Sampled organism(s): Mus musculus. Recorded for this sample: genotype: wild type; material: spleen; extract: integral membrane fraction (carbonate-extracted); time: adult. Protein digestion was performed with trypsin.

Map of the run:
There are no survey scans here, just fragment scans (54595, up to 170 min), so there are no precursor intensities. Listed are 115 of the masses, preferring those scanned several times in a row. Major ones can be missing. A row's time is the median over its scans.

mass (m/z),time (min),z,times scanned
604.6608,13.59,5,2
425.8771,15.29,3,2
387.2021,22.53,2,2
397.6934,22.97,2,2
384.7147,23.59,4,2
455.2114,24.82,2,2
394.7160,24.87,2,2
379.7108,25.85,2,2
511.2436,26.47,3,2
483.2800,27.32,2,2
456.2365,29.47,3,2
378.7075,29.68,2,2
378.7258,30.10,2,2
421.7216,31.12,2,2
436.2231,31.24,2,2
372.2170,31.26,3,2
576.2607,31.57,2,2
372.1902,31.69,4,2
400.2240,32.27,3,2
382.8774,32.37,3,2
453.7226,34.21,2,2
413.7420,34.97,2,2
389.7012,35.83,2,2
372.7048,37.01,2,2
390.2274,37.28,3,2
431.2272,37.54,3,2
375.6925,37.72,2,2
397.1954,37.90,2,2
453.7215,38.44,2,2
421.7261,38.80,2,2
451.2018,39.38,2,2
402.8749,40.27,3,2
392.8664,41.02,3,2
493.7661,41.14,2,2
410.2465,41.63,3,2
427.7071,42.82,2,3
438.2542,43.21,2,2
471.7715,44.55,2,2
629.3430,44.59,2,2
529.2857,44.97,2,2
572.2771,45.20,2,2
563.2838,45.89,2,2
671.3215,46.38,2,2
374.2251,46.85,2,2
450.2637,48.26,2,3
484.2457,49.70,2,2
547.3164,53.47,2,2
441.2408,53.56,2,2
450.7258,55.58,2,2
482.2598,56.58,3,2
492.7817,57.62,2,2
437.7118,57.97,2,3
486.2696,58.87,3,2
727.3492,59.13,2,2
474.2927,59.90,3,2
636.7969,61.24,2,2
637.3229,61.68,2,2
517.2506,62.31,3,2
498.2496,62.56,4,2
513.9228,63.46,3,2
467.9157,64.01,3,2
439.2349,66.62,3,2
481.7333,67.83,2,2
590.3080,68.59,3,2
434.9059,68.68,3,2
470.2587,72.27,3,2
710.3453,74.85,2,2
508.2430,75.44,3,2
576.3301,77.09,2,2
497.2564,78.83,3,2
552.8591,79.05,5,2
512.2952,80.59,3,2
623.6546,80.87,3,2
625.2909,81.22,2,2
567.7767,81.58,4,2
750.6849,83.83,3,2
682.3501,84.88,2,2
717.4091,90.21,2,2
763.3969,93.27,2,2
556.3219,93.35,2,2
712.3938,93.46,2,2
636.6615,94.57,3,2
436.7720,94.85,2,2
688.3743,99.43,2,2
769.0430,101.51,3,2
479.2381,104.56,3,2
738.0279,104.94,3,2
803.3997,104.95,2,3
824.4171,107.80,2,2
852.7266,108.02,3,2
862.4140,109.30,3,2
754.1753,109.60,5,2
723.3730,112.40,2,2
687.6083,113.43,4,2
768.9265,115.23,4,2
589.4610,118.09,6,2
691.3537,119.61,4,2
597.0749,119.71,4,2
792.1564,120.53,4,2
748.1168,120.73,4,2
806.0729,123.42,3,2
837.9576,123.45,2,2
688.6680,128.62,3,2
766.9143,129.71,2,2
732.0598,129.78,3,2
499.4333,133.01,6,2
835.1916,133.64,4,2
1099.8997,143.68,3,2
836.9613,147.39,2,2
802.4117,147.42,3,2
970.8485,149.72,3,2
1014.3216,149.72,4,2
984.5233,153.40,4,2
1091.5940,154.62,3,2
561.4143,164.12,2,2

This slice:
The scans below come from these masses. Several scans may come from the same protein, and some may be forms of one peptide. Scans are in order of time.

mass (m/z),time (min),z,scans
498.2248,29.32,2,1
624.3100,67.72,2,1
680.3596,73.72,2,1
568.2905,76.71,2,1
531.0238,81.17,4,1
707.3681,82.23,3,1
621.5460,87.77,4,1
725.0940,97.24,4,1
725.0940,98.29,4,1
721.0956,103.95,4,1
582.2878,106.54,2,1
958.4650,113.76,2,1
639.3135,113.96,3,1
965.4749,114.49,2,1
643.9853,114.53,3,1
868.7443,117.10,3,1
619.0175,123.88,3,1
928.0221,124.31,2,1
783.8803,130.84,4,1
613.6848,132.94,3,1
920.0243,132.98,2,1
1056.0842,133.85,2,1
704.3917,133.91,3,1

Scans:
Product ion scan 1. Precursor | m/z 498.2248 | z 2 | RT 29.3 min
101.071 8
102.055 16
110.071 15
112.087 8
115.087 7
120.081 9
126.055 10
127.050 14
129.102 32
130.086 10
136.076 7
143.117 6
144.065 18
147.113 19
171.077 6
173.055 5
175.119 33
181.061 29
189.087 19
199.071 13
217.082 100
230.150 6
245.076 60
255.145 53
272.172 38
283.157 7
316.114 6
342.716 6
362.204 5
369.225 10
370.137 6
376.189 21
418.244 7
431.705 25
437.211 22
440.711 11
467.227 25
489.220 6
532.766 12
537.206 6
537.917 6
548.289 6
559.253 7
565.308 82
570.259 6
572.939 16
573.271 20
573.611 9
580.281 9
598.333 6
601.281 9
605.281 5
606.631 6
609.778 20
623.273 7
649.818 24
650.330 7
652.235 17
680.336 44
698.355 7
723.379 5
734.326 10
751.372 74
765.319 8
ID: DEADFRDK
Match confidence: almost certain
Protein: Integrin alpha-IIb (Itga2b, Q9QUM0)
Peak annotations: 147.113 (y1+ +K) | 418.244 (y3+ +RD) | 565.308 (y4+ +F) | 283.157 (y4++) | 680.336 (y5+ +D) | 751.372 (y6+ +A) | 376.189 (y6++) | 440.711 (y7++ +E) | 245.076 (b2+ +DE) | 316.114 (b3+ +A) | 129.102 (y1-H2O+) | 130.086 (y1-NH3+) | 431.705 (y7-H2O++) | 217.082 (a2+) | 489.220 (precursor-H2O++) | 102.055 (immonium E) | 112.087 (immonium R-NH3) | 120.081 (immonium F)

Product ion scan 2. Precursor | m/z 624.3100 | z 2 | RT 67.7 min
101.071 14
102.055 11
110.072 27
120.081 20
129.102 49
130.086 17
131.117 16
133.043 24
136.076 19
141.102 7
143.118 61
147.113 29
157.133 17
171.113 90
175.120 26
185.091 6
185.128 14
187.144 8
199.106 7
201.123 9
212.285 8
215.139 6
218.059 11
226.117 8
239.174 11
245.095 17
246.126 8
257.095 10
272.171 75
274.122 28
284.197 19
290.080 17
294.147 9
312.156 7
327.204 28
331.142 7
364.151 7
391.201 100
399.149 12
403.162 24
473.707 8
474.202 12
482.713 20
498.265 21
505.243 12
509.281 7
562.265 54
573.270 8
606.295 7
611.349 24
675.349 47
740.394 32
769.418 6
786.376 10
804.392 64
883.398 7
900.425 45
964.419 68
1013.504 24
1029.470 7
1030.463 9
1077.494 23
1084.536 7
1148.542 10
ID: VALC(+57.02)ELGNPM(+15.99)K
Match confidence: almost certain
Protein: Integrin alpha-IIb (Itga2b, Q9QUM0)
Peak annotations: 147.113 (y1+ +K) | 294.147 (y2+ +M(+15.99)) | 391.201 (y3+ +P) | 505.243 (y4+ +N) | 562.265 (y5+ +G) | 675.349 (y6+ +L) | 804.392 (y7+ +E) | 964.419 (y8+ +C(+57.02)) | 482.713 (y8++) | 1148.542 (y10+ +AL) | 171.113 (b2+ +VA) | 284.197 (b3+ +L) | 573.270 (b5+ +C(+57.02)E) | 129.102 (y1-H2O+) | 130.086 (y1-NH3+) | 327.204 (y3-CH4SO+) | 498.265 (y5-CH4SO+) | 611.349 (y6-CH4SO+) | 740.394 (y7-CH4SO+) | 786.376 (y7-H2O+) | 900.425 (y8-CH4SO+) | 473.707 (y8-H2O++) | 474.202 (y8-NH3++) | 1013.504 (y9-CH4SO+) | 143.118 (a2+) | 157.133 (internal AL-CO) | 185.128 (internal AL) | 245.095 (internal PM(+15.99)) | 246.126 (internal LC(+57.02)-CO) | 274.122 (internal LC(+57.02)) | 290.080 (internal C(+57.02)E) | 403.162 (internal LC(+57.02)E) | 102.055 (immonium E) | 133.043 (immonium C(cam))

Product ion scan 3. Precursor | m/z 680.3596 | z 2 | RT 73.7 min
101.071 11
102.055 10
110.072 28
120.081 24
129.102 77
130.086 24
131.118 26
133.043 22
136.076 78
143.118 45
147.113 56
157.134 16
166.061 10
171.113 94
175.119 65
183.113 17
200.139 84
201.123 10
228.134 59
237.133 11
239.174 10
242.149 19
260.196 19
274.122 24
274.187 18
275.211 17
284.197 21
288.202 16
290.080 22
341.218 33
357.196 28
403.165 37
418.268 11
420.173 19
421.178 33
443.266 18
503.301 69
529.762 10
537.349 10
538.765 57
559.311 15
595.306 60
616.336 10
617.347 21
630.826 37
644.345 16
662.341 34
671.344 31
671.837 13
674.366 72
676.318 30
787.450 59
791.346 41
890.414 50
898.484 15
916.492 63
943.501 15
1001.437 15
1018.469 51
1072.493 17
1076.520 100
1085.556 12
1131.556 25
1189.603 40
Against scan 2, the neutral mass is about 112.10 Da heavier. Recurring here: that scan's b2+, b3+ and y1+. Shifted by that mass: scan 2's y3+ to 503.301 (y4+ here), y4+ to 617.347 (y5+ here), y5+ to 674.366 (y6+ here), y6+ to 787.450 (y7+ here), y7+ to 916.492 (y8+ here).
ID: VALC(+57.02)ELGNPMKK
Match confidence: almost certain
Protein: Integrin alpha-IIb (Itga2b, Q9QUM0)
Peak annotations: 147.113 (y1+ +K) | 275.211 (y2+ +K) | 503.301 (y4+ +PM) | 617.347 (y5+ +N) | 674.366 (y6+ +G) | 787.450 (y7+ +L) | 916.492 (y8+ +E) | 1076.520 (y9+ +C(+57.02)) | 538.765 (y9++) | 1189.603 (y10+ +L) | 595.306 (y10++) | 630.826 (y11++ +A) | 171.113 (b2+ +VA) | 284.197 (b3+ +L) | 129.102 (y1-H2O+) | 130.086 (y1-NH3+) | 898.484 (y8-H2O+) | 529.762 (y9-H2O++) | 143.118 (a2+) | 274.122 (internal LC(+57.02)) | 290.080 (internal C(+57.02)E) | 357.196 (internal PMK) | 403.165 (internal LC(+57.02)E) | 102.055 (immonium E) | 133.043 (immonium C(cam))

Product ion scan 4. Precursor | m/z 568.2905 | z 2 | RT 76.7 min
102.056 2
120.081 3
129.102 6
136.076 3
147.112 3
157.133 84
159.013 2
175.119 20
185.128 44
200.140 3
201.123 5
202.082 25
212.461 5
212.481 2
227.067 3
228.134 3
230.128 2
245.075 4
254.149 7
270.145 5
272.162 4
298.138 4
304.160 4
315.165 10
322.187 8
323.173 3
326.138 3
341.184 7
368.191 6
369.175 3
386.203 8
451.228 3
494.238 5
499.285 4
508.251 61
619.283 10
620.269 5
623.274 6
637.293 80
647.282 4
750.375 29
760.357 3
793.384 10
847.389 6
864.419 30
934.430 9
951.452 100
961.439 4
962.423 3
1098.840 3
ID: ALSNIEGFER
Match confidence: almost certain
Protein: Integrin alpha-IIb (Itga2b, Q9QUM0)
Peak annotations: 175.119 (y1+ +R) | 304.160 (y2+ +E) | 451.228 (y3+ +F) | 508.251 (y4+ +G) | 637.293 (y5+ +E) | 750.375 (y6+ +I) | 864.419 (y7+ +N) | 951.452 (y8+ +S) | 185.128 (b2+ +AL) | 272.162 (b3+ +S) | 386.203 (b4+ +N) | 499.285 (b5+ +I) | 619.283 (y5-H2O+) | 620.269 (y5-NH3+) | 847.389 (y7-NH3+) | 934.430 (y8-NH3+) | 254.149 (b3-H2O+) | 368.191 (b4-H2O+) | 369.175 (b4-NH3+) | 157.133 (a2+) | 200.140 (internal NI-CO) | 201.123 (internal LS) | 202.082 (internal SN) | 228.134 (internal NI) | 315.165 (internal LSN) | 102.056 (immonium E) | 120.081 (immonium F)

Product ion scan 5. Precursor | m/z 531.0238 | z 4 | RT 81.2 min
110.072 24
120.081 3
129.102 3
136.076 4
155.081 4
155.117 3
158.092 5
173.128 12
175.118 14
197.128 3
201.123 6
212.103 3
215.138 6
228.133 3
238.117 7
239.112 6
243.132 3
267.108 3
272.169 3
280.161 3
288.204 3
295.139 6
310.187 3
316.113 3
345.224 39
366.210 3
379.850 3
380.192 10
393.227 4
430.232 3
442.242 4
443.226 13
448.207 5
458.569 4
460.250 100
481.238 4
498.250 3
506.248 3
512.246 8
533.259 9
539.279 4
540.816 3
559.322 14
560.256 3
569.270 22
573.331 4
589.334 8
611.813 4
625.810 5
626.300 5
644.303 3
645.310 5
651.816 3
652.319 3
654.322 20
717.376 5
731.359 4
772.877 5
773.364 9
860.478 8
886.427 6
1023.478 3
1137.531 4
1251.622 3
ID: LEHTYELHNIGPGTVN(+0.98)GLR
Match confidence: almost certain
Protein: Integrin alpha-IIb (Itga2b, Q9QUM0)
Peak annotations: 175.118 (y1+ +R) | 288.204 (y2+ +L) | 345.224 (y3+ +G) | 460.250 (y4+ +N(+0.98)) | 559.322 (y5+ +V) | 280.161 (y5++) | 243.132 (b2+ +LE) | 380.192 (b3+ +H) | 481.238 (b4+ +T) | 644.303 (b5+ +Y) | 886.427 (b7+ +EL) | 1023.478 (b8+ +H) | 512.246 (b8++) | 1137.531 (b9+ +N) | 569.270 (b9++) | 379.850 (b9+++) | 625.810 (b10++ +I) | 654.322 (b11++ +G) | 731.359 (b13++ +PG) | 158.092 (y1-NH3+) | 442.242 (y4-H2O+) | 443.226 (y4-NH3+) | 626.300 (b5-H2O+) | 560.256 (b9-H2O++) | 645.310 (b11-H2O++) | 772.877 (b14-H2O++) | 773.364 (b14-NH3++) | 215.138 (a2+) | 155.081 (internal GP) | 173.128 (internal TV-CO) | 201.123 (internal TV) | 212.103 (internal GPG) | 228.133 (internal NI) | 239.112 (internal HT) | 267.108 (internal EH) | 110.072 (immonium H) | 136.076 (immonium Y)

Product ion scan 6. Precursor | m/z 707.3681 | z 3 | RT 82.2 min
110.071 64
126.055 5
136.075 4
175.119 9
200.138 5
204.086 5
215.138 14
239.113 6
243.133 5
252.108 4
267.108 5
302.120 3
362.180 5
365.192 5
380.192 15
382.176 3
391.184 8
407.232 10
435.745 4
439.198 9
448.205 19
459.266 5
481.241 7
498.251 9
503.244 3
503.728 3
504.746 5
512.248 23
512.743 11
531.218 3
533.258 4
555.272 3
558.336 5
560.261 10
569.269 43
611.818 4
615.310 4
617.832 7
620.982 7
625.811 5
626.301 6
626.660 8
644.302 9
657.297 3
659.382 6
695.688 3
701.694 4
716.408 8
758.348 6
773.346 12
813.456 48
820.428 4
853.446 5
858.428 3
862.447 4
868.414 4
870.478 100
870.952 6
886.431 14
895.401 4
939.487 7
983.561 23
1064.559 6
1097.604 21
Against scan 5, the neutral mass is about 0.98 Da lighter. Recurring here: that scan's b3+, b4+, b5+, b7+, b8++, b9++, b10++ and y1+. Moved by the same mass: that scan's y4+ to 459.266, y5+ to 558.336.
ID: LEHTYELHNIGPGTVNGLR
Match confidence: almost certain
Protein: Integrin alpha-IIb (Itga2b, Q9QUM0)
Peak annotations: 175.119 (y1+ +R) | 459.266 (y4+ +NGL) | 558.336 (y5+ +V) | 659.382 (y6+ +T) | 716.408 (y7+ +G) | 813.456 (y8+ +P) | 407.232 (y8++) | 870.478 (y9+ +G) | 435.745 (y9++) | 983.561 (y10+ +I) | 1097.604 (y11+ +N) | 617.832 (y12++ +H) | 820.428 (y15++ +YEL) | 870.952 (y16++ +T) | 939.487 (y17++ +H) | 626.660 (y17+++) | 243.133 (b2+ +LE) | 380.192 (b3+ +H) | 481.241 (b4+ +T) | 644.302 (b5+ +Y) | 773.346 (b6+ +E) | 886.431 (b7+ +L) | 512.248 (b8++ +H) | 569.269 (b9++ +N) | 625.811 (b10++ +I) | 853.446 (y9-NH3+) | 862.447 (y16-NH3++) | 362.180 (b3-H2O+) | 868.414 (b7-H2O+) | 503.244 (b8-H2O++) | 560.261 (b9-H2O++) | 215.138 (a2+) | 701.694 (precursor-NH3+++) | 239.113 (internal HT) | 252.108 (internal HN) | 267.108 (internal EH) | 365.192 (internal LHN) | 531.218 (internal EHTY) | 110.071 (immonium H) | 136.075 (immonium Y)

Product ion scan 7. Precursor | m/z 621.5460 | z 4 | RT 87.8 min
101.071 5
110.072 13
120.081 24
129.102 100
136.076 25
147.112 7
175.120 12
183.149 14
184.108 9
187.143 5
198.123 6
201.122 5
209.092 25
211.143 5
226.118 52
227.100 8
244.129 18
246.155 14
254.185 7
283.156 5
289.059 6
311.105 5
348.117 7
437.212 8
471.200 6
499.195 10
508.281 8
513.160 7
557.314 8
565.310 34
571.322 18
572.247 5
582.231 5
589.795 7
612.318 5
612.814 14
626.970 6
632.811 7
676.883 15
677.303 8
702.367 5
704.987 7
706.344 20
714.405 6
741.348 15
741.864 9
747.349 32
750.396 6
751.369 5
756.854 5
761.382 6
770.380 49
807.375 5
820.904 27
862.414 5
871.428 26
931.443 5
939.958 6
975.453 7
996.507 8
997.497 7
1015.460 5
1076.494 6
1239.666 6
Against scan 1, this peptide measures about 1487.72 Da heavier. The peaks in common include scan 1's y1+, y4+, y4++ and y6+.
ID: DKPIC(+47.98)HTTGAFLRDEADFRDK
Match confidence: highly likely
Protein: Integrin alpha-IIb (Itga2b, Q9QUM0)
Peak annotations: 147.112 (y1+ +K) | 565.310 (y4+ +FRD) | 283.156 (y4++) | 751.369 (y6+ +AD) | 632.811 (y10++) | 706.344 (y11++ +F) | 741.864 (y12++ +A) | 770.380 (y13++ +G) | 820.904 (y14++ +T) | 871.428 (y15++ +T) | 939.958 (y16++ +H) | 626.970 (y16+++) | 1015.460 (y17++ +C(+47.98)) | 677.303 (y17+++) | 747.349 (y19+++ +PI) | 244.129 (b2+ +DK) | 741.348 (b19+++) | 129.102 (y1-H2O+) | 862.414 (y7-H2O+) | 761.382 (y13-H2O++) | 931.443 (y16-NH3++) | 226.118 (b2-H2O+) | 227.100 (b2-NH3+) | 183.149 (internal PI-CO) | 211.143 (internal PI) | 289.059 (internal C(+47.98)H) | 499.195 (internal PIC(+47.98)H) | 110.072 (immonium H) | 120.081 (immonium F)

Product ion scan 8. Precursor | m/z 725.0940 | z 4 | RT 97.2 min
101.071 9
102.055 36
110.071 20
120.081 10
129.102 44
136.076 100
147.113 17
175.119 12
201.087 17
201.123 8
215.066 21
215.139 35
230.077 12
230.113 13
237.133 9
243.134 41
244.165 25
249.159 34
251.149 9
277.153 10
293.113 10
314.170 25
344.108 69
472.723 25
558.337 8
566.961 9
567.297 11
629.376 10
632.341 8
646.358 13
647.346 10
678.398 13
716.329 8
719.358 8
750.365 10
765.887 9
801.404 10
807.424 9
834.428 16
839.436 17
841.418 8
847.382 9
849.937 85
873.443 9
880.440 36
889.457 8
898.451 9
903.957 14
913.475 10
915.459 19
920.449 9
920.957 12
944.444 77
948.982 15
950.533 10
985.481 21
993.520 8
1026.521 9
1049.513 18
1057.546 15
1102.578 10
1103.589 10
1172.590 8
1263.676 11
ID: IEAANDGEGAYEAELAVHLPPGAHYM(+15.99)R
Match confidence: highly likely
Protein: Integrin alpha-IIb (Itga2b, Q9QUM0)
Peak annotations: 175.119 (y1+ +R) | 847.382 (y7+) | 944.444 (y8+ +P) | 472.723 (y8++) | 839.436 (y15++) | 903.957 (y16++ +E) | 985.481 (y17++ +Y) | 1049.513 (y19++ +GA) | 243.134 (b2+ +IE) | 314.170 (b3+ +A) | 880.440 (y8-CH4SO+) | 993.520 (y9-CH4SO+) | 215.139 (a2+) | 102.055 (immonium E) | 110.071 (immonium H) | 136.076 (immonium Y)

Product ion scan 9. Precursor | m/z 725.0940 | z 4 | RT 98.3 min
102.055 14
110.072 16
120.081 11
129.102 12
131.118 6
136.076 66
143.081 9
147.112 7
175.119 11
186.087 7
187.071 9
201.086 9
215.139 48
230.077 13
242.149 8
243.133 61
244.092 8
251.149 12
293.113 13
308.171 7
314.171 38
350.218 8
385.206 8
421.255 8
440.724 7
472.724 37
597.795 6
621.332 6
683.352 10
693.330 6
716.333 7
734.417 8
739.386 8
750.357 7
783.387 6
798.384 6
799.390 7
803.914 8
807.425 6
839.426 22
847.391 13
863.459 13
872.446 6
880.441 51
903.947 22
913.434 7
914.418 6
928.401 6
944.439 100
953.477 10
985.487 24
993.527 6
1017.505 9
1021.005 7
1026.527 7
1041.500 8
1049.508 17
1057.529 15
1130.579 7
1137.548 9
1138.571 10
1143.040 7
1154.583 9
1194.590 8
Same precursor as scan 8. Shared peaks include scan 8's y1+, y7+, y8+, y8++, y15++, y16++, y17++ and y19++.
ID: IEAANDGEGAYEAELAVHLPPGAHYM(+15.99)R
Match confidence: almost certain
Protein: Integrin alpha-IIb (Itga2b, Q9QUM0)
Peak annotations: 175.119 (y1+ +R) | 847.391 (y7+) | 944.439 (y8+ +P) | 472.724 (y8++) | 1057.529 (y9+ +L) | 1194.590 (y10+ +H) | 597.795 (y10++) | 739.386 (y13++ +LAV) | 803.914 (y14++ +E) | 839.426 (y15++ +A) | 903.947 (y16++ +E) | 985.487 (y17++ +Y) | 1021.005 (y18++ +A) | 1049.508 (y19++ +G) | 243.133 (b2+ +IE) | 314.171 (b3+ +A) | 385.206 (b4+ +A) | 928.401 (b10+) | 783.387 (y7-CH4SO+) | 880.441 (y8-CH4SO+) | 440.724 (y8-CH4SO++) | 993.527 (y9-CH4SO+) | 1130.579 (y10-CH4SO+) | 807.425 (y15-CH4SO++) | 953.477 (y17-CH4SO++) | 215.139 (a2+) | 143.081 (internal AA) | 186.087 (internal AN) | 187.071 (internal GE) | 201.086 (internal EA) | 230.077 (internal ND) | 244.092 (internal GEG) | 251.149 (internal HL) | 293.113 (internal YE) | 308.171 (internal AVH) | 350.218 (internal VHL) | 421.255 (internal LAVH) | 102.055 (immonium E) | 110.072 (immonium H) | 136.076 (immonium Y)

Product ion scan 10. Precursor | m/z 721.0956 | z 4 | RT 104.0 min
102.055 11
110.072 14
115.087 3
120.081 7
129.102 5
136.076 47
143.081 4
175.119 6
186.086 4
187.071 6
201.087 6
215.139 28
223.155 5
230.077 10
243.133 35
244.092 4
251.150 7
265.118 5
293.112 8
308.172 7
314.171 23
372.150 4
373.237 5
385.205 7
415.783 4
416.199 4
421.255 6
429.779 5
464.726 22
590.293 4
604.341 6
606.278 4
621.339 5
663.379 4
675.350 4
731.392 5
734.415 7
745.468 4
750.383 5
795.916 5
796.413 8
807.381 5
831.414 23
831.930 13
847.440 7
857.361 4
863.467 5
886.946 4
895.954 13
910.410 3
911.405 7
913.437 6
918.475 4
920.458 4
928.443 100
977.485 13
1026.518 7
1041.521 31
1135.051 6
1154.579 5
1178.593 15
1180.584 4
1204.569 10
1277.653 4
Relative to scan 8, this peptide measures about 15.99 Da lighter. The peaks in common include that scan's b2+, b3+ and y1+. Moved by the same mass, divided by the ion's charge: that scan's y8+ to 928.443, y8++ to 464.726, y16++ to 895.954, y17++ to 977.485.
ID: IEAANDGEGAYEAELAVHLPPGAHYMR
Match confidence: almost certain
Protein: Integrin alpha-IIb (Itga2b, Q9QUM0)
Peak annotations: 175.119 (y1+ +R) | 606.278 (y4+ +HYM) | 416.199 (y7++ +PGA) | 928.443 (y8+ +P) | 464.726 (y8++) | 1041.521 (y9+ +L) | 1178.593 (y10+ +H) | 1277.653 (y11+ +V) | 731.392 (y13++ +LA) | 795.916 (y14++ +E) | 895.954 (y16++ +EA) | 977.485 (y17++ +Y) | 243.133 (b2+ +IE) | 314.171 (b3+ +A) | 385.205 (b4+ +A) | 857.361 (b9+) | 886.946 (y16-H2O++) | 215.139 (a2+) | 115.087 (internal AA-CO) | 143.081 (internal AA) | 186.086 (internal AN) | 187.071 (internal GE) | 201.087 (internal EA) | 223.155 (internal HL-CO) | 230.077 (internal ND) | 244.092 (internal GEG) | 251.150 (internal HL) | 265.118 (internal YE-CO) | 293.112 (internal YE) | 308.172 (internal AVH) | 372.150 (internal AAND) | 421.255 (internal LAVH) | 102.055 (immonium E) | 110.072 (immonium H) | 136.076 (immonium Y) | 796.413 (y14++ isotope)

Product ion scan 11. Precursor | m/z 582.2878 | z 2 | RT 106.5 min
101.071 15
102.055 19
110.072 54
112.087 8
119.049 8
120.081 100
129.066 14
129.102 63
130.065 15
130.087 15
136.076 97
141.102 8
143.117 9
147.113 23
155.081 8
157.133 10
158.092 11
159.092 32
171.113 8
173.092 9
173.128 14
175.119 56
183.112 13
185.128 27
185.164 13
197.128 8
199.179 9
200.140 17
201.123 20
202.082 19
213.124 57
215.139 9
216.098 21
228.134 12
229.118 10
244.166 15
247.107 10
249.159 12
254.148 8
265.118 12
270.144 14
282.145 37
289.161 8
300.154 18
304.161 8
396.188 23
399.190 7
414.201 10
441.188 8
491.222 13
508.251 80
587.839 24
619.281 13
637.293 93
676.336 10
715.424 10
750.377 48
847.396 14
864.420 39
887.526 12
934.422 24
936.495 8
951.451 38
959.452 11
Relative to scan 4, this peptide measures about 27.99 Da heavier. The peaks in common include scan 4's y1+, y2+, y4+, y5+, y6+, y7+ and y8+. Moved by the same mass: scan 4's b2+ to 213.124, b3+ to 300.154, b4+ to 414.201.
ID: (+27.99)-ALSNIEGFER
Match confidence: highly likely
Protein: Integrin alpha-IIb (Itga2b, Q9QUM0)
Peak annotations: 175.119 (y1+ +R) | 304.161 (y2+ +E) | 508.251 (y4+ +GF) | 637.293 (y5+ +E) | 750.377 (y6+ +I) | 864.420 (y7+ +N) | 951.451 (y8+ +S) | 213.124 (b2+ +(+27.99)-AL) | 300.154 (b3+ +S) | 414.201 (b4+ +N) | 158.092 (y1-NH3+) | 491.222 (y4-NH3+) | 619.281 (y5-H2O+) | 847.396 (y7-NH3+) | 934.422 (y8-NH3+) | 282.145 (b3-H2O+) | 396.188 (b4-H2O+) | 185.128 (a2+) | 173.128 (internal LS-CO) | 183.112 (internal LS-H2O) | 200.140 (internal NI-CO) | 201.123 (internal LS) | 202.082 (internal SN) | 228.134 (internal NI) | 102.055 (immonium E) | 112.087 (immonium R-NH3) | 120.081 (immonium F)

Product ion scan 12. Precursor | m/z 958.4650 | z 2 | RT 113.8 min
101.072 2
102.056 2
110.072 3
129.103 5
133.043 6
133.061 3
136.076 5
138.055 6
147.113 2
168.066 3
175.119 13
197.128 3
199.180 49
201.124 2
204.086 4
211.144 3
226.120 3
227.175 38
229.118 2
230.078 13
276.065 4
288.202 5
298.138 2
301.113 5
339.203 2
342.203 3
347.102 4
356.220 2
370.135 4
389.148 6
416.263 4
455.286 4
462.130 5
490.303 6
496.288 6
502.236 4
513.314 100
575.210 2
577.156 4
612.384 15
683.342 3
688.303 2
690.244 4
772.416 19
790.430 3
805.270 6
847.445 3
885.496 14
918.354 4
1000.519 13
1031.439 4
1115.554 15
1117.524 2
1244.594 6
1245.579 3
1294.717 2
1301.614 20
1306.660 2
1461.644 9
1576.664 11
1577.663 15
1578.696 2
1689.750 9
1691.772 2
ID: IILDC(+57.02)GEDDLC(+57.02)VPQLR
Match confidence: almost certain
Protein: Integrin alpha-IIb (Itga2b, Q9QUM0)
Peak annotations: 175.119 (y1+ +R) | 288.202 (y2+ +L) | 416.263 (y3+ +Q) | 513.314 (y4+ +P) | 612.384 (y5+ +V) | 772.416 (y6+ +C(+57.02)) | 885.496 (y7+ +L) | 1000.519 (y8+ +D) | 1115.554 (y9+ +D) | 1244.594 (y10+ +E) | 1301.614 (y11+ +G) | 1461.644 (y12+ +C(+57.02)) | 1576.664 (y13+ +D) | 1689.750 (y14+ +L) | 227.175 (b2+ +II) | 455.286 (b4+ +LD) | 1031.439 (b9+) | 496.288 (y4-NH3+) | 199.180 (a2+) | 197.128 (internal VP) | 201.124 (internal LD-CO) | 226.120 (internal PQ) | 229.118 (internal LD) | 276.065 (internal DC(+57.02)) | 339.203 (internal PQL) | 342.203 (internal ILD) | 347.102 (internal C(+57.02)GE) | 389.148 (internal LDC(+57.02)) | 462.130 (internal DC(+57.02)GE) | 502.236 (internal ILDC(+57.02)) | 101.072 (immonium Q) | 102.056 (immonium E) | 133.043 (immonium C(cam)) | 1577.663 (y13+ isotope)

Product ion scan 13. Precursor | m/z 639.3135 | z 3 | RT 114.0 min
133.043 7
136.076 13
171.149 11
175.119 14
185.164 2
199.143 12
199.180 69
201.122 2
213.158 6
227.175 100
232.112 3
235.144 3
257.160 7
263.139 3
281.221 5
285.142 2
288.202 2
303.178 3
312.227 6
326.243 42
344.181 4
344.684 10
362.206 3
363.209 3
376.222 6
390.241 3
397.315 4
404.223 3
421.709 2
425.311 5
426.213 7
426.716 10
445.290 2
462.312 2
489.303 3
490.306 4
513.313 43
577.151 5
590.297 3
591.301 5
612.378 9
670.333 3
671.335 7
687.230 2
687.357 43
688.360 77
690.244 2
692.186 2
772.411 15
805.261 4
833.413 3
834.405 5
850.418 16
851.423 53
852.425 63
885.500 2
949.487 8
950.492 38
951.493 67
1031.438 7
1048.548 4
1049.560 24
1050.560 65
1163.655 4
Same neutral mass as scan 12, in a different charge state and at about the same time. The peaks in common include that scan's b2+, b9+, y1+, y2+, y4+, y5+, y6+ and y7+.
ID: IILDC(+57.02)GEDDLC(+57.02)VPQLR
Match confidence: highly likely
Protein: Integrin alpha-IIb (Itga2b, Q9QUM0)
Peak annotations: 175.119 (y1+ +R) | 288.202 (y2+ +L) | 513.313 (y4+ +PQ) | 257.160 (y4++) | 612.378 (y5+ +V) | 772.411 (y6+ +C(+57.02)) | 885.500 (y7+ +L) | 227.175 (b2+ +II) | 1031.438 (b9+) | 199.180 (a2+) | 133.043 (immonium C(cam))
Likely also present: LLVVYPWTQR [z=2] - 303.178 (y2+) | 326.243 (b3+) | 404.223 (y3+) | 425.311 (b4+) | 687.357 (y5+) | 850.418 (y6+) | 949.487 (y7+) | 1048.548 (y8+)

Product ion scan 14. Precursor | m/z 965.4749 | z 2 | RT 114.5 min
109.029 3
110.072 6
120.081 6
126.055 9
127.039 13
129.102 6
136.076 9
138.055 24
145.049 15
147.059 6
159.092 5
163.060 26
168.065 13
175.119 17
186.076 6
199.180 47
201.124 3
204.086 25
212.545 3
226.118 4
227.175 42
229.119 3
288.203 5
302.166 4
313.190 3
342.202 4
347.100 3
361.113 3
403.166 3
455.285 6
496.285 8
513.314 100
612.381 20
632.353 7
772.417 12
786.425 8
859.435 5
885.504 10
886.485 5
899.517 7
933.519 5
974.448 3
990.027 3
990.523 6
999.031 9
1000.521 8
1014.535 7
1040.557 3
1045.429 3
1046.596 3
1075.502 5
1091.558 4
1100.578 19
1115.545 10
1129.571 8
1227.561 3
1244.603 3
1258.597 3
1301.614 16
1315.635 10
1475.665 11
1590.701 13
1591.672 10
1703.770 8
Compared with scan 13, the neutral mass is about 14.02 Da heavier. Shared peaks include that scan's b2+, y1+, y2+, y4+, y5+, y6+ and y7+.
ID: IILDC(+71.04)GEDDLC(+57.02)VPQLR
Match confidence: highly likely
Protein: Integrin alpha-IIb (Itga2b, Q9QUM0)
Peak annotations: 175.119 (y1+ +R) | 288.203 (y2+ +L) | 513.314 (y4+ +PQ) | 612.381 (y5+ +V) | 772.417 (y6+ +C(+57.02)) | 885.504 (y7+ +L) | 1000.521 (y8+ +D) | 1115.545 (y9+ +D) | 1244.603 (y10+ +E) | 1301.614 (y11+ +G) | 1475.665 (y12+ +C(+71.04)) | 1590.701 (y13+ +D) | 1703.770 (y14+ +L) | 227.175 (b2+ +II) | 455.285 (b4+ +LD) | 496.285 (y4-NH3+) | 1227.561 (y10-NH3+) | 199.180 (a2+) | 201.124 (internal LD-CO) | 226.118 (internal PQ) | 229.119 (internal LD) | 342.202 (internal ILD) | 347.100 (internal DC(+71.04)G) | 403.166 (internal LDC(+71.04))

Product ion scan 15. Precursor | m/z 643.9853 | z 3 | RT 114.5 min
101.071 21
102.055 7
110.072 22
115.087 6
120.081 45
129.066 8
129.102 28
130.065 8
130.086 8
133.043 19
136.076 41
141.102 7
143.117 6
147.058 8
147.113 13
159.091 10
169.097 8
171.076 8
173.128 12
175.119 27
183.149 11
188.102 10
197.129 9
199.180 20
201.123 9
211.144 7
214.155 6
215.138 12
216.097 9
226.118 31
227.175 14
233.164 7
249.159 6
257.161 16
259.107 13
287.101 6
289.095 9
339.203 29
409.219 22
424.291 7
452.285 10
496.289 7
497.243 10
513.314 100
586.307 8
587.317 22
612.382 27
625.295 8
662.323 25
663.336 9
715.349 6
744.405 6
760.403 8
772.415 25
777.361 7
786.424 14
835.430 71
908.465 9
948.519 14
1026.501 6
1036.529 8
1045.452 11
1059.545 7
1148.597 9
ID: IILDC(+71.04)GEDDLC(+57.02)VPQLR
Match confidence: less likely
Protein: Integrin alpha-IIb (Itga2b, Q9QUM0), if the peptide is right
Peak annotations: 175.119 (y1+ +R) | 513.314 (y4+ +PQL) | 257.161 (y4++) | 612.382 (y5+ +V) | 772.415 (y6+ +C(+57.02)) | 227.175 (b2+ +II) | 1045.452 (b9+) | 496.289 (y4-NH3+) | 199.180 (a2+) | 339.203 (internal PQL) | 101.071 (immonium Q) | 102.055 (immonium E) | 133.043 (immonium C(cam))

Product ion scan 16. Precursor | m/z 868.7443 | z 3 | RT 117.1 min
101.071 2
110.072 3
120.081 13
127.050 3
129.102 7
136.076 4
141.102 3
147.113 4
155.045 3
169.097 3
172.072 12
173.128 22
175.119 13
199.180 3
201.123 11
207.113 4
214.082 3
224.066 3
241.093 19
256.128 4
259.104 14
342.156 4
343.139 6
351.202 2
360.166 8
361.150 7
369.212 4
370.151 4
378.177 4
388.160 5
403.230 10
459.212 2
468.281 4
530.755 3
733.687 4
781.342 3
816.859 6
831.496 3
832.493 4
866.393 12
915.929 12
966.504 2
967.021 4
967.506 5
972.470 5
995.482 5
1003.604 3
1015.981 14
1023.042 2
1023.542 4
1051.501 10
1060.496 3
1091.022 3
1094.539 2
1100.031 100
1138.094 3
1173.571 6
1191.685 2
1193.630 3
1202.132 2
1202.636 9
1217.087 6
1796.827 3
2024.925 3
ID: GNSFPASLVVAAEEGDREQEDLDR
Match confidence: almost certain
Protein: Integrin alpha-IIb (Itga2b, Q9QUM0)
Peak annotations: 175.119 (y1+ +R) | 403.230 (y3+ +LD) | 1060.496 (y8+) | 530.755 (y8++) | 781.342 (y13++) | 816.859 (y14++ +A) | 866.393 (y15++ +V) | 915.929 (y16++ +V) | 972.470 (y17++ +L) | 1015.981 (y18++ +S) | 1051.501 (y19++ +A) | 1100.031 (y20++ +P) | 1173.571 (y21++ +F) | 1217.087 (y22++ +S) | 172.072 (b2+ +GN) | 259.104 (b3+ +S) | 1091.022 (y20-H2O++) | 155.045 (b2-NH3+) | 241.093 (b3-H2O+) | 388.160 (b4-H2O+) | 141.102 (internal PA-CO) | 169.097 (internal PA) | 173.128 (internal SL-CO) | 201.123 (internal SL) | 256.128 (internal PAS) | 369.212 (internal PASL) | 468.281 (internal PASLV) | 101.071 (immonium Q) | 120.081 (immonium F)

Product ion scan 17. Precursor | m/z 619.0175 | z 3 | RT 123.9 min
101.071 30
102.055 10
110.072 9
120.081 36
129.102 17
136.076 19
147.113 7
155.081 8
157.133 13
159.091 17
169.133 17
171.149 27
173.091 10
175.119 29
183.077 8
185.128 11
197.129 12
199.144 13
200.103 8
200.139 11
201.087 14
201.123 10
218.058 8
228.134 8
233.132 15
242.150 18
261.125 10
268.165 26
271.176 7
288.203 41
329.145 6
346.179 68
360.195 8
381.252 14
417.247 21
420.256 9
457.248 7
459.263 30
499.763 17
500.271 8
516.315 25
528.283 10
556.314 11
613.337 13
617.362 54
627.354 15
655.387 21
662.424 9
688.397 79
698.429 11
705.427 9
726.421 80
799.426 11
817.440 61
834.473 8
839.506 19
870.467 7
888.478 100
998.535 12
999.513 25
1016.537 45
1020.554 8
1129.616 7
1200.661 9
ID: VVM(+15.99)LPVAIQAEATVELR
Match confidence: almost certain
Protein: Integrin alpha-IIb (Itga2b, Q9QUM0)
Peak annotations: 175.119 (y1+ +R) | 288.203 (y2+ +L) | 417.247 (y3+ +E) | 516.315 (y4+ +V) | 617.362 (y5+ +T) | 688.397 (y6+ +A) | 817.440 (y7+ +E) | 888.478 (y8+ +A) | 1016.537 (y9+ +Q) | 1129.616 (y10+ +I) | 1200.661 (y11+ +A) | 199.144 (b2+ +VV) | 346.179 (b3+ +M(+15.99)) | 459.263 (b4+ +L) | 556.314 (b5+ +P) | 655.387 (b6+ +V) | 726.421 (b7+ +A) | 839.506 (b8+ +I) | 271.176 (y2-NH3+) | 799.426 (y7-H2O+) | 870.467 (y8-H2O+) | 998.535 (y9-H2O+) | 999.513 (y9-NH3+) | 499.763 (y9-H2O++) | 662.424 (b7-CH4SO+) | 171.149 (a2+) | 698.429 (a7+) | 613.337 (precursor-NH3+++) | 155.081 (internal AT-H2O) | 157.133 (internal AI-CO) | 169.133 (internal PV-CO) | 173.091 (internal AT) | 183.077 (internal AE-H2O) | 185.128 (internal AI) | 197.129 (internal PV) | 200.103 (internal QA) | 201.087 (internal AE) | 201.123 (internal TV) | 233.132 (internal M(+15.99)L-CO) | 242.150 (internal IQ) | 261.125 (internal M(+15.99)L) | 268.165 (internal PVA) | 329.145 (internal QAE) | 360.195 (internal VM(+15.99)L) | 381.252 (internal LPVA) | 457.248 (internal VM(+15.99)LP) | 101.071 (immonium Q) | 102.055 (immonium E)

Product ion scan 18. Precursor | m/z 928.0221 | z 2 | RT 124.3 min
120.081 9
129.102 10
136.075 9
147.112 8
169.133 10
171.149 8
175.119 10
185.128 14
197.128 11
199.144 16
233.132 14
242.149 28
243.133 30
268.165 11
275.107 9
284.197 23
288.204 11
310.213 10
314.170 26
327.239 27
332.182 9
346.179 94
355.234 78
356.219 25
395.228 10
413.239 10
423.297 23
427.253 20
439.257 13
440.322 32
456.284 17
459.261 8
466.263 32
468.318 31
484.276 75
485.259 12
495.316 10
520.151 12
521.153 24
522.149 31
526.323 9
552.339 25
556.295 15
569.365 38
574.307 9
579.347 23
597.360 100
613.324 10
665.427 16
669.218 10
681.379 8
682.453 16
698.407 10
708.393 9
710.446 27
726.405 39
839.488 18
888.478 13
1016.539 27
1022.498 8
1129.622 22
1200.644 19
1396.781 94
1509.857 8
Same neutral mass as scan 17, at another charge and at about the same time. Recurring here: scan 17's b3+, b4+, y1+, y2+, y8+, y9+, y10+ and y11+.
ID: VVM(+15.99)LPVAIQAEATVELR
Match confidence: almost certain
Protein: Integrin alpha-IIb (Itga2b, Q9QUM0)
Peak annotations: 175.119 (y1+ +R) | 288.204 (y2+ +L) | 888.478 (y8+) | 1016.539 (y9+ +Q) | 1129.622 (y10+ +I) | 1200.644 (y11+ +A) | 1396.781 (y13+ +PV) | 1509.857 (y14+ +L) | 199.144 (b2+ +VV) | 346.179 (b3+ +M(+15.99)) | 459.261 (b4+ +L) | 171.149 (a2+) | 268.165 (internal PVA) | 284.197 (internal VAI) | 310.213 (internal LPV)

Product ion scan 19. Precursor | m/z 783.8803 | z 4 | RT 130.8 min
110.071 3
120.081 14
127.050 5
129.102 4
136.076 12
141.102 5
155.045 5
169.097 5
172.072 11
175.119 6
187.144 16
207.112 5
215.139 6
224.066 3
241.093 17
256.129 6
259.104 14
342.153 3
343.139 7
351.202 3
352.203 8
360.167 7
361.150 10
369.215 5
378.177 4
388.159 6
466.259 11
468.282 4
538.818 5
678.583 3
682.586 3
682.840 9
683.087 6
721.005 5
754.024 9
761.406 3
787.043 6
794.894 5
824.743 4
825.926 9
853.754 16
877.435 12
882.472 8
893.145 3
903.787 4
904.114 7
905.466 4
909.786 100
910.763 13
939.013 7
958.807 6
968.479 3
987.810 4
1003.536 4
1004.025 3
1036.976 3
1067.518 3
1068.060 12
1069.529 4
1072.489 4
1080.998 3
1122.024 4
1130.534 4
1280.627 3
Relative to scan 16, the neutral mass is about 528.28 Da heavier. Shared peaks include that scan's b2+, b3+ and y1+. Shifted by that mass, divided by the ion's charge: scan 16's y8++ to 794.894 (y12++ here), y14++ to 1080.998 (y18++ here), y15++ to 1130.534 (y19++ here).
ID: GNSFPASLVVAAEEGDREQEDLDRWVSR
Match confidence: highly likely
Protein: Integrin alpha-IIb (Itga2b, Q9QUM0)
Peak annotations: 175.119 (y1+ +R) | 352.203 (y5++) | 466.259 (y7++ +LD) | 794.894 (y12++) | 1080.998 (y18++) | 721.005 (y18+++) | 1130.534 (y19++ +V) | 754.024 (y19+++) | 787.043 (y20+++ +V) | 824.743 (y21+++ +L) | 853.754 (y22+++ +S) | 877.435 (y23+++ +A) | 909.786 (y24+++ +P) | 958.807 (y25+++ +F) | 987.810 (y26+++ +S) | 172.072 (b2+ +GN) | 259.104 (b3+ +S) | 1036.976 (y17-NH3++) | 1072.489 (y18-NH3++) | 1122.024 (y19-NH3++) | 155.045 (b2-NH3+) | 241.093 (b3-H2O+) | 388.159 (b4-H2O+) | 141.102 (internal PA-CO) | 169.097 (internal PA) | 256.129 (internal PAS) | 369.215 (internal PASL) | 468.282 (internal PASLV) | 120.081 (immonium F)

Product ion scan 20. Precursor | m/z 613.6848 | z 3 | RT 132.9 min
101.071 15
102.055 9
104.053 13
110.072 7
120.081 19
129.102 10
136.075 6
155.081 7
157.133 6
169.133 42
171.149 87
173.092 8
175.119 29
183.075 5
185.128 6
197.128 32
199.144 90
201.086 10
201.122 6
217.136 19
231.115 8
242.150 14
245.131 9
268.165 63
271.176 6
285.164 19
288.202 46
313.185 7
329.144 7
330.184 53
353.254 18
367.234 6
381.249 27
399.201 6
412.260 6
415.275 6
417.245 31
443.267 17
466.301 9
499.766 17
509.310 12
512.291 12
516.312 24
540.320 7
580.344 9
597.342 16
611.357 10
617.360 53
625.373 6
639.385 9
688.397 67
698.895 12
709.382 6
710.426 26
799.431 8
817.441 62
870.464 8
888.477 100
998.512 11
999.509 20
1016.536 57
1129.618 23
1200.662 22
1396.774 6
Relative to scan 18, the neutral mass is about 16.00 Da lighter. The peaks in common include that scan's b2+, y1+, y2+, y8+, y9+, y10+, y11+ and y13+. Moved by the same mass: that scan's b3+ to 330.184, b4+ to 443.267.
ID: VVMLPVAIQAEATVELR
Match confidence: almost certain
Protein: Integrin alpha-IIb (Itga2b, Q9QUM0)
Peak annotations: 175.119 (y1+ +R) | 288.202 (y2+ +L) | 417.245 (y3+ +E) | 516.312 (y4+ +V) | 617.360 (y5+ +T) | 688.397 (y6+ +A) | 817.441 (y7+ +E) | 888.477 (y8+ +A) | 1016.536 (y9+ +Q) | 1129.618 (y10+ +I) | 1200.662 (y11+ +A) | 1396.774 (y13+ +PV) | 698.895 (y13++) | 199.144 (b2+ +VV) | 330.184 (b3+ +M) | 443.267 (b4+ +L) | 540.320 (b5+ +P) | 639.385 (b6+ +V) | 710.426 (b7+ +A) | 271.176 (y2-NH3+) | 799.431 (y7-H2O+) | 870.464 (y8-H2O+) | 999.509 (y9-NH3+) | 499.766 (y9-H2O++) | 171.149 (a2+) | 415.275 (a4+) | 155.081 (internal AT-H2O) | 157.133 (internal AI-CO) | 169.133 (internal PV-CO) | 173.092 (internal AT) | 183.075 (internal AE-H2O) | 185.128 (internal AI) | 197.128 (internal PV) | 201.086 (internal AE) | 201.122 (internal TV) | 217.136 (internal ML-CO) | 231.115 (internal VM) | 242.150 (internal IQ) | 245.131 (internal ML) | 268.165 (internal PVA) | 313.185 (internal AIQ) | 329.144 (internal QAE) | 381.249 (internal LPVA) | 509.310 (internal PVAIQ) | 580.344 (internal PVAIQA) | 101.071 (immonium Q) | 102.055 (immonium E) | 104.053 (immonium M)

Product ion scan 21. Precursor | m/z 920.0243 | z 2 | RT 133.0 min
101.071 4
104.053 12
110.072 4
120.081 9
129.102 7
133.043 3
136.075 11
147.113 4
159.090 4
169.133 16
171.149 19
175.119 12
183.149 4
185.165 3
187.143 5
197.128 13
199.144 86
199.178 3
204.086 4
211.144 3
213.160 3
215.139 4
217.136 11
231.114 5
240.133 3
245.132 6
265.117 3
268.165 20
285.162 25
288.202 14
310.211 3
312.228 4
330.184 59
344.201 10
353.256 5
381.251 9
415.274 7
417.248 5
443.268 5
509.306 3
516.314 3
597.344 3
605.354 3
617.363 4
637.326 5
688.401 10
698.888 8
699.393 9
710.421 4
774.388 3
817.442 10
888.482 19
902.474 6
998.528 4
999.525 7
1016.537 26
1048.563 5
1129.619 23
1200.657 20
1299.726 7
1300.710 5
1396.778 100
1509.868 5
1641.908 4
Same neutral mass as scan 20, in a different charge state and at about the same time. Recurring here: that scan's y6+, y7+, y8+, y9+, y10+, y11+, y13+ and y13++.
ID: VVMLPVAIQAEATVELR
Match confidence: almost certain
Protein: Integrin alpha-IIb (Itga2b, Q9QUM0)
Peak annotations: 175.119 (y1+ +R) | 288.202 (y2+ +L) | 417.248 (y3+ +E) | 516.314 (y4+ +V) | 617.363 (y5+ +T) | 688.401 (y6+ +A) | 817.442 (y7+ +E) | 888.482 (y8+ +A) | 1016.537 (y9+ +Q) | 1129.619 (y10+ +I) | 1200.657 (y11+ +A) | 1299.726 (y12+ +V) | 1396.778 (y13+ +P) | 698.888 (y13++) | 1509.868 (y14+ +L) | 199.144 (b2+ +VV) | 330.184 (b3+ +M) | 443.268 (b4+ +L) | 710.421 (b7+ +PVA) | 998.528 (y9-H2O+) | 171.149 (a2+) | 415.274 (a4+) | 169.133 (internal PV-CO) | 183.149 (internal LP-CO) | 197.128 (internal PV) | 211.144 (internal LP) | 217.136 (internal ML-CO) | 231.114 (internal VM) | 245.132 (internal ML) | 268.165 (internal PVA) | 310.211 (internal LPV) | 344.201 (internal VML) | 381.251 (internal LPVA) | 509.306 (internal PVAIQ) | 101.071 (immonium Q) | 104.053 (immonium M) | 699.393 (y13++ isotope)

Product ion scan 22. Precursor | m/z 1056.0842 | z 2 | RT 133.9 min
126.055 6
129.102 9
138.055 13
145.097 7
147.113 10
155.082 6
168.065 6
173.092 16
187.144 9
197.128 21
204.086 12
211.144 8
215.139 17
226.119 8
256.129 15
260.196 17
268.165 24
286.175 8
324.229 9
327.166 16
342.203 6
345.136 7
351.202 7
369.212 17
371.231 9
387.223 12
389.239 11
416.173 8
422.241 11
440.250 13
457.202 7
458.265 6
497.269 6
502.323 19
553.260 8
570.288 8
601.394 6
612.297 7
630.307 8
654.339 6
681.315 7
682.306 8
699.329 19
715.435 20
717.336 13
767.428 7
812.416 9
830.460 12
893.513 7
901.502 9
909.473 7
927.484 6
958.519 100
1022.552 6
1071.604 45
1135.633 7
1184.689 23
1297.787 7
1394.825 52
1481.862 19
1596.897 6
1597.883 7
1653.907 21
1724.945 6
ID: LTATAGDSPLLIGADNVLELK
Match confidence: almost certain
Protein: Integrin alpha-IIb (Itga2b, Q9QUM0)
Peak annotations: 147.113 (y1+ +K) | 260.196 (y2+ +L) | 389.239 (y3+ +E) | 502.323 (y4+ +L) | 601.394 (y5+ +V) | 715.435 (y6+ +N) | 830.460 (y7+ +D) | 901.502 (y8+ +A) | 958.519 (y9+ +G) | 1071.604 (y10+ +I) | 1184.689 (y11+ +L) | 1297.787 (y12+ +L) | 1394.825 (y13+ +P) | 1481.862 (y14+ +S) | 1596.897 (y15+ +D) | 1653.907 (y16+ +G) | 1724.945 (y17+ +A) | 215.139 (b2+ +LT) | 286.175 (b3+ +A) | 387.223 (b4+ +T) | 458.265 (b5+ +A) | 630.307 (b7+ +GD) | 717.336 (b8+ +S) | 927.484 (b10+ +PL) | 129.102 (y1-H2O+) | 371.231 (y3-H2O+) | 197.128 (b2-H2O+) | 268.165 (b3-H2O+) | 369.212 (b4-H2O+) | 440.250 (b5-H2O+) | 497.269 (b6-H2O+) | 612.297 (b7-H2O+) | 699.329 (b8-H2O+) | 909.473 (b10-H2O+) | 1022.552 (b11-H2O+) | 1135.633 (b12-H2O+) | 187.144 (a2+) | 145.097 (internal TA-CO) | 155.082 (internal TA-H2O) | 173.092 (internal TA) | 211.144 (internal PL) | 324.229 (internal PLL) | 342.203 (internal VLE)

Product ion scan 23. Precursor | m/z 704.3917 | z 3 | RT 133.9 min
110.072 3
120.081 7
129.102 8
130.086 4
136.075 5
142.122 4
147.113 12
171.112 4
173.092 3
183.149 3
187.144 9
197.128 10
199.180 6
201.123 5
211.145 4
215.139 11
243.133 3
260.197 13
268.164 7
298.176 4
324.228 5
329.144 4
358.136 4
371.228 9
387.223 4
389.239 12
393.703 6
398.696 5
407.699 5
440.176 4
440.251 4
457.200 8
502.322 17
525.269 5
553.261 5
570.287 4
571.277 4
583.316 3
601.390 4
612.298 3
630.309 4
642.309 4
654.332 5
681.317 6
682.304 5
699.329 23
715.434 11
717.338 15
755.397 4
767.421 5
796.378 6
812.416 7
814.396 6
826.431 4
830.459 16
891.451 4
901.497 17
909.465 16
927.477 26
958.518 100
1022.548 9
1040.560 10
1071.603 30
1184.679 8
Same neutral mass as scan 22, in a different charge state and at about the same time. The peaks in common include scan 22's y4+, y5+, y6+, y7+, y8+, y9+, y10+ and y11+.
ID: LTATAGDSPLLIGADNVLELK
Match confidence: almost certain
Protein: Integrin alpha-IIb (Itga2b, Q9QUM0)
Peak annotations: 147.113 (y1+ +K) | 260.197 (y2+ +L) | 389.239 (y3+ +E) | 502.322 (y4+ +L) | 601.390 (y5+ +V) | 715.434 (y6+ +N) | 830.459 (y7+ +D) | 901.497 (y8+ +A) | 958.518 (y9+ +G) | 1071.603 (y10+ +I) | 1184.679 (y11+ +L) | 215.139 (b2+ +LT) | 387.223 (b4+ +AT) | 630.309 (b7+ +AGD) | 717.338 (b8+ +S) | 814.396 (b9+ +P) | 927.477 (b10+ +L) | 1040.560 (b11+ +L) | 129.102 (y1-H2O+) | 130.086 (y1-NH3+) | 371.228 (y3-H2O+) | 197.128 (b2-H2O+) | 268.164 (b3-H2O+) | 440.251 (b5-H2O+) | 612.298 (b7-H2O+) | 699.329 (b8-H2O+) | 796.378 (b9-H2O+) | 909.465 (b10-H2O+) | 1022.548 (b11-H2O+) | 187.144 (a2+) | 171.112 (internal IG) | 173.092 (internal TA) | 183.149 (internal PL-CO) | 211.145 (internal PL) | 243.133 (internal LE) | 298.176 (internal SPL) | 324.228 (internal PLL) | 329.144 (internal DNV) | 358.136 (internal GADN)

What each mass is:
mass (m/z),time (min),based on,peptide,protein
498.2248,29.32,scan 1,DEADFRDK,Itga2b
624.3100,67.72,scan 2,VALC(+57.02)ELGNPM(+15.99)K,Itga2b
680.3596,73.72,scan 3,VALC(+57.02)ELGNPMKK,Itga2b
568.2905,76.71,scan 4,ALSNIEGFER,Itga2b
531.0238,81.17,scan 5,LEHTYELHNIGPGTVN(+0.98)GLR,Itga2b
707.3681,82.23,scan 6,LEHTYELHNIGPGTVNGLR,Itga2b
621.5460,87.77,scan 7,DKPIC(+47.98)HTTGAFLRDEADFRDK,Itga2b
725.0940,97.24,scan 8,IEAANDGEGAYEAELAVHLPPGAHYM(+15.99)R,Itga2b
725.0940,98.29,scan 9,IEAANDGEGAYEAELAVHLPPGAHYM(+15.99)R,Itga2b
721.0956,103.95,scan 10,IEAANDGEGAYEAELAVHLPPGAHYMR,Itga2b
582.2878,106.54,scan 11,(+27.99)-ALSNIEGFER,Itga2b
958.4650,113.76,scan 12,IILDC(+57.02)GEDDLC(+57.02)VPQLR,Itga2b
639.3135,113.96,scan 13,IILDC(+57.02)GEDDLC(+57.02)VPQLR,Itga2b
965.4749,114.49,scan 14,IILDC(+71.04)GEDDLC(+57.02)VPQLR,Itga2b
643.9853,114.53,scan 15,IILDC(+71.04)GEDDLC(+57.02)VPQLR (only a guess),"Itga2b, if the peptide is right"
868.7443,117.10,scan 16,GNSFPASLVVAAEEGDREQEDLDR,Itga2b
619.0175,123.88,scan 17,VVM(+15.99)LPVAIQAEATVELR,Itga2b
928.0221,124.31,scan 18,VVM(+15.99)LPVAIQAEATVELR,Itga2b
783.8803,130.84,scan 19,GNSFPASLVVAAEEGDREQEDLDRWVSR,Itga2b
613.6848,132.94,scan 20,VVMLPVAIQAEATVELR,Itga2b
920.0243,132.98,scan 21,VVMLPVAIQAEATVELR,Itga2b
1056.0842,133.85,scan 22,LTATAGDSPLLIGADNVLELK,Itga2b
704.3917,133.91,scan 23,LTATAGDSPLLIGADNVLELK,Itga2b

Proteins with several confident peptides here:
- Scans 1, 2, 3, 4, 5, 6, 7, 8, 9, 10, 11, 12, 13, 14, 16, 17, 18, 19, 20, 21, 22 and 23: 12 peptides of Integrin alpha-IIb (Itga2b, Q9QUM0). These scans cover residues 571-591, 628-701, 714-725 and 765-828 of its 1033 residues. Scan 15 may belong here too.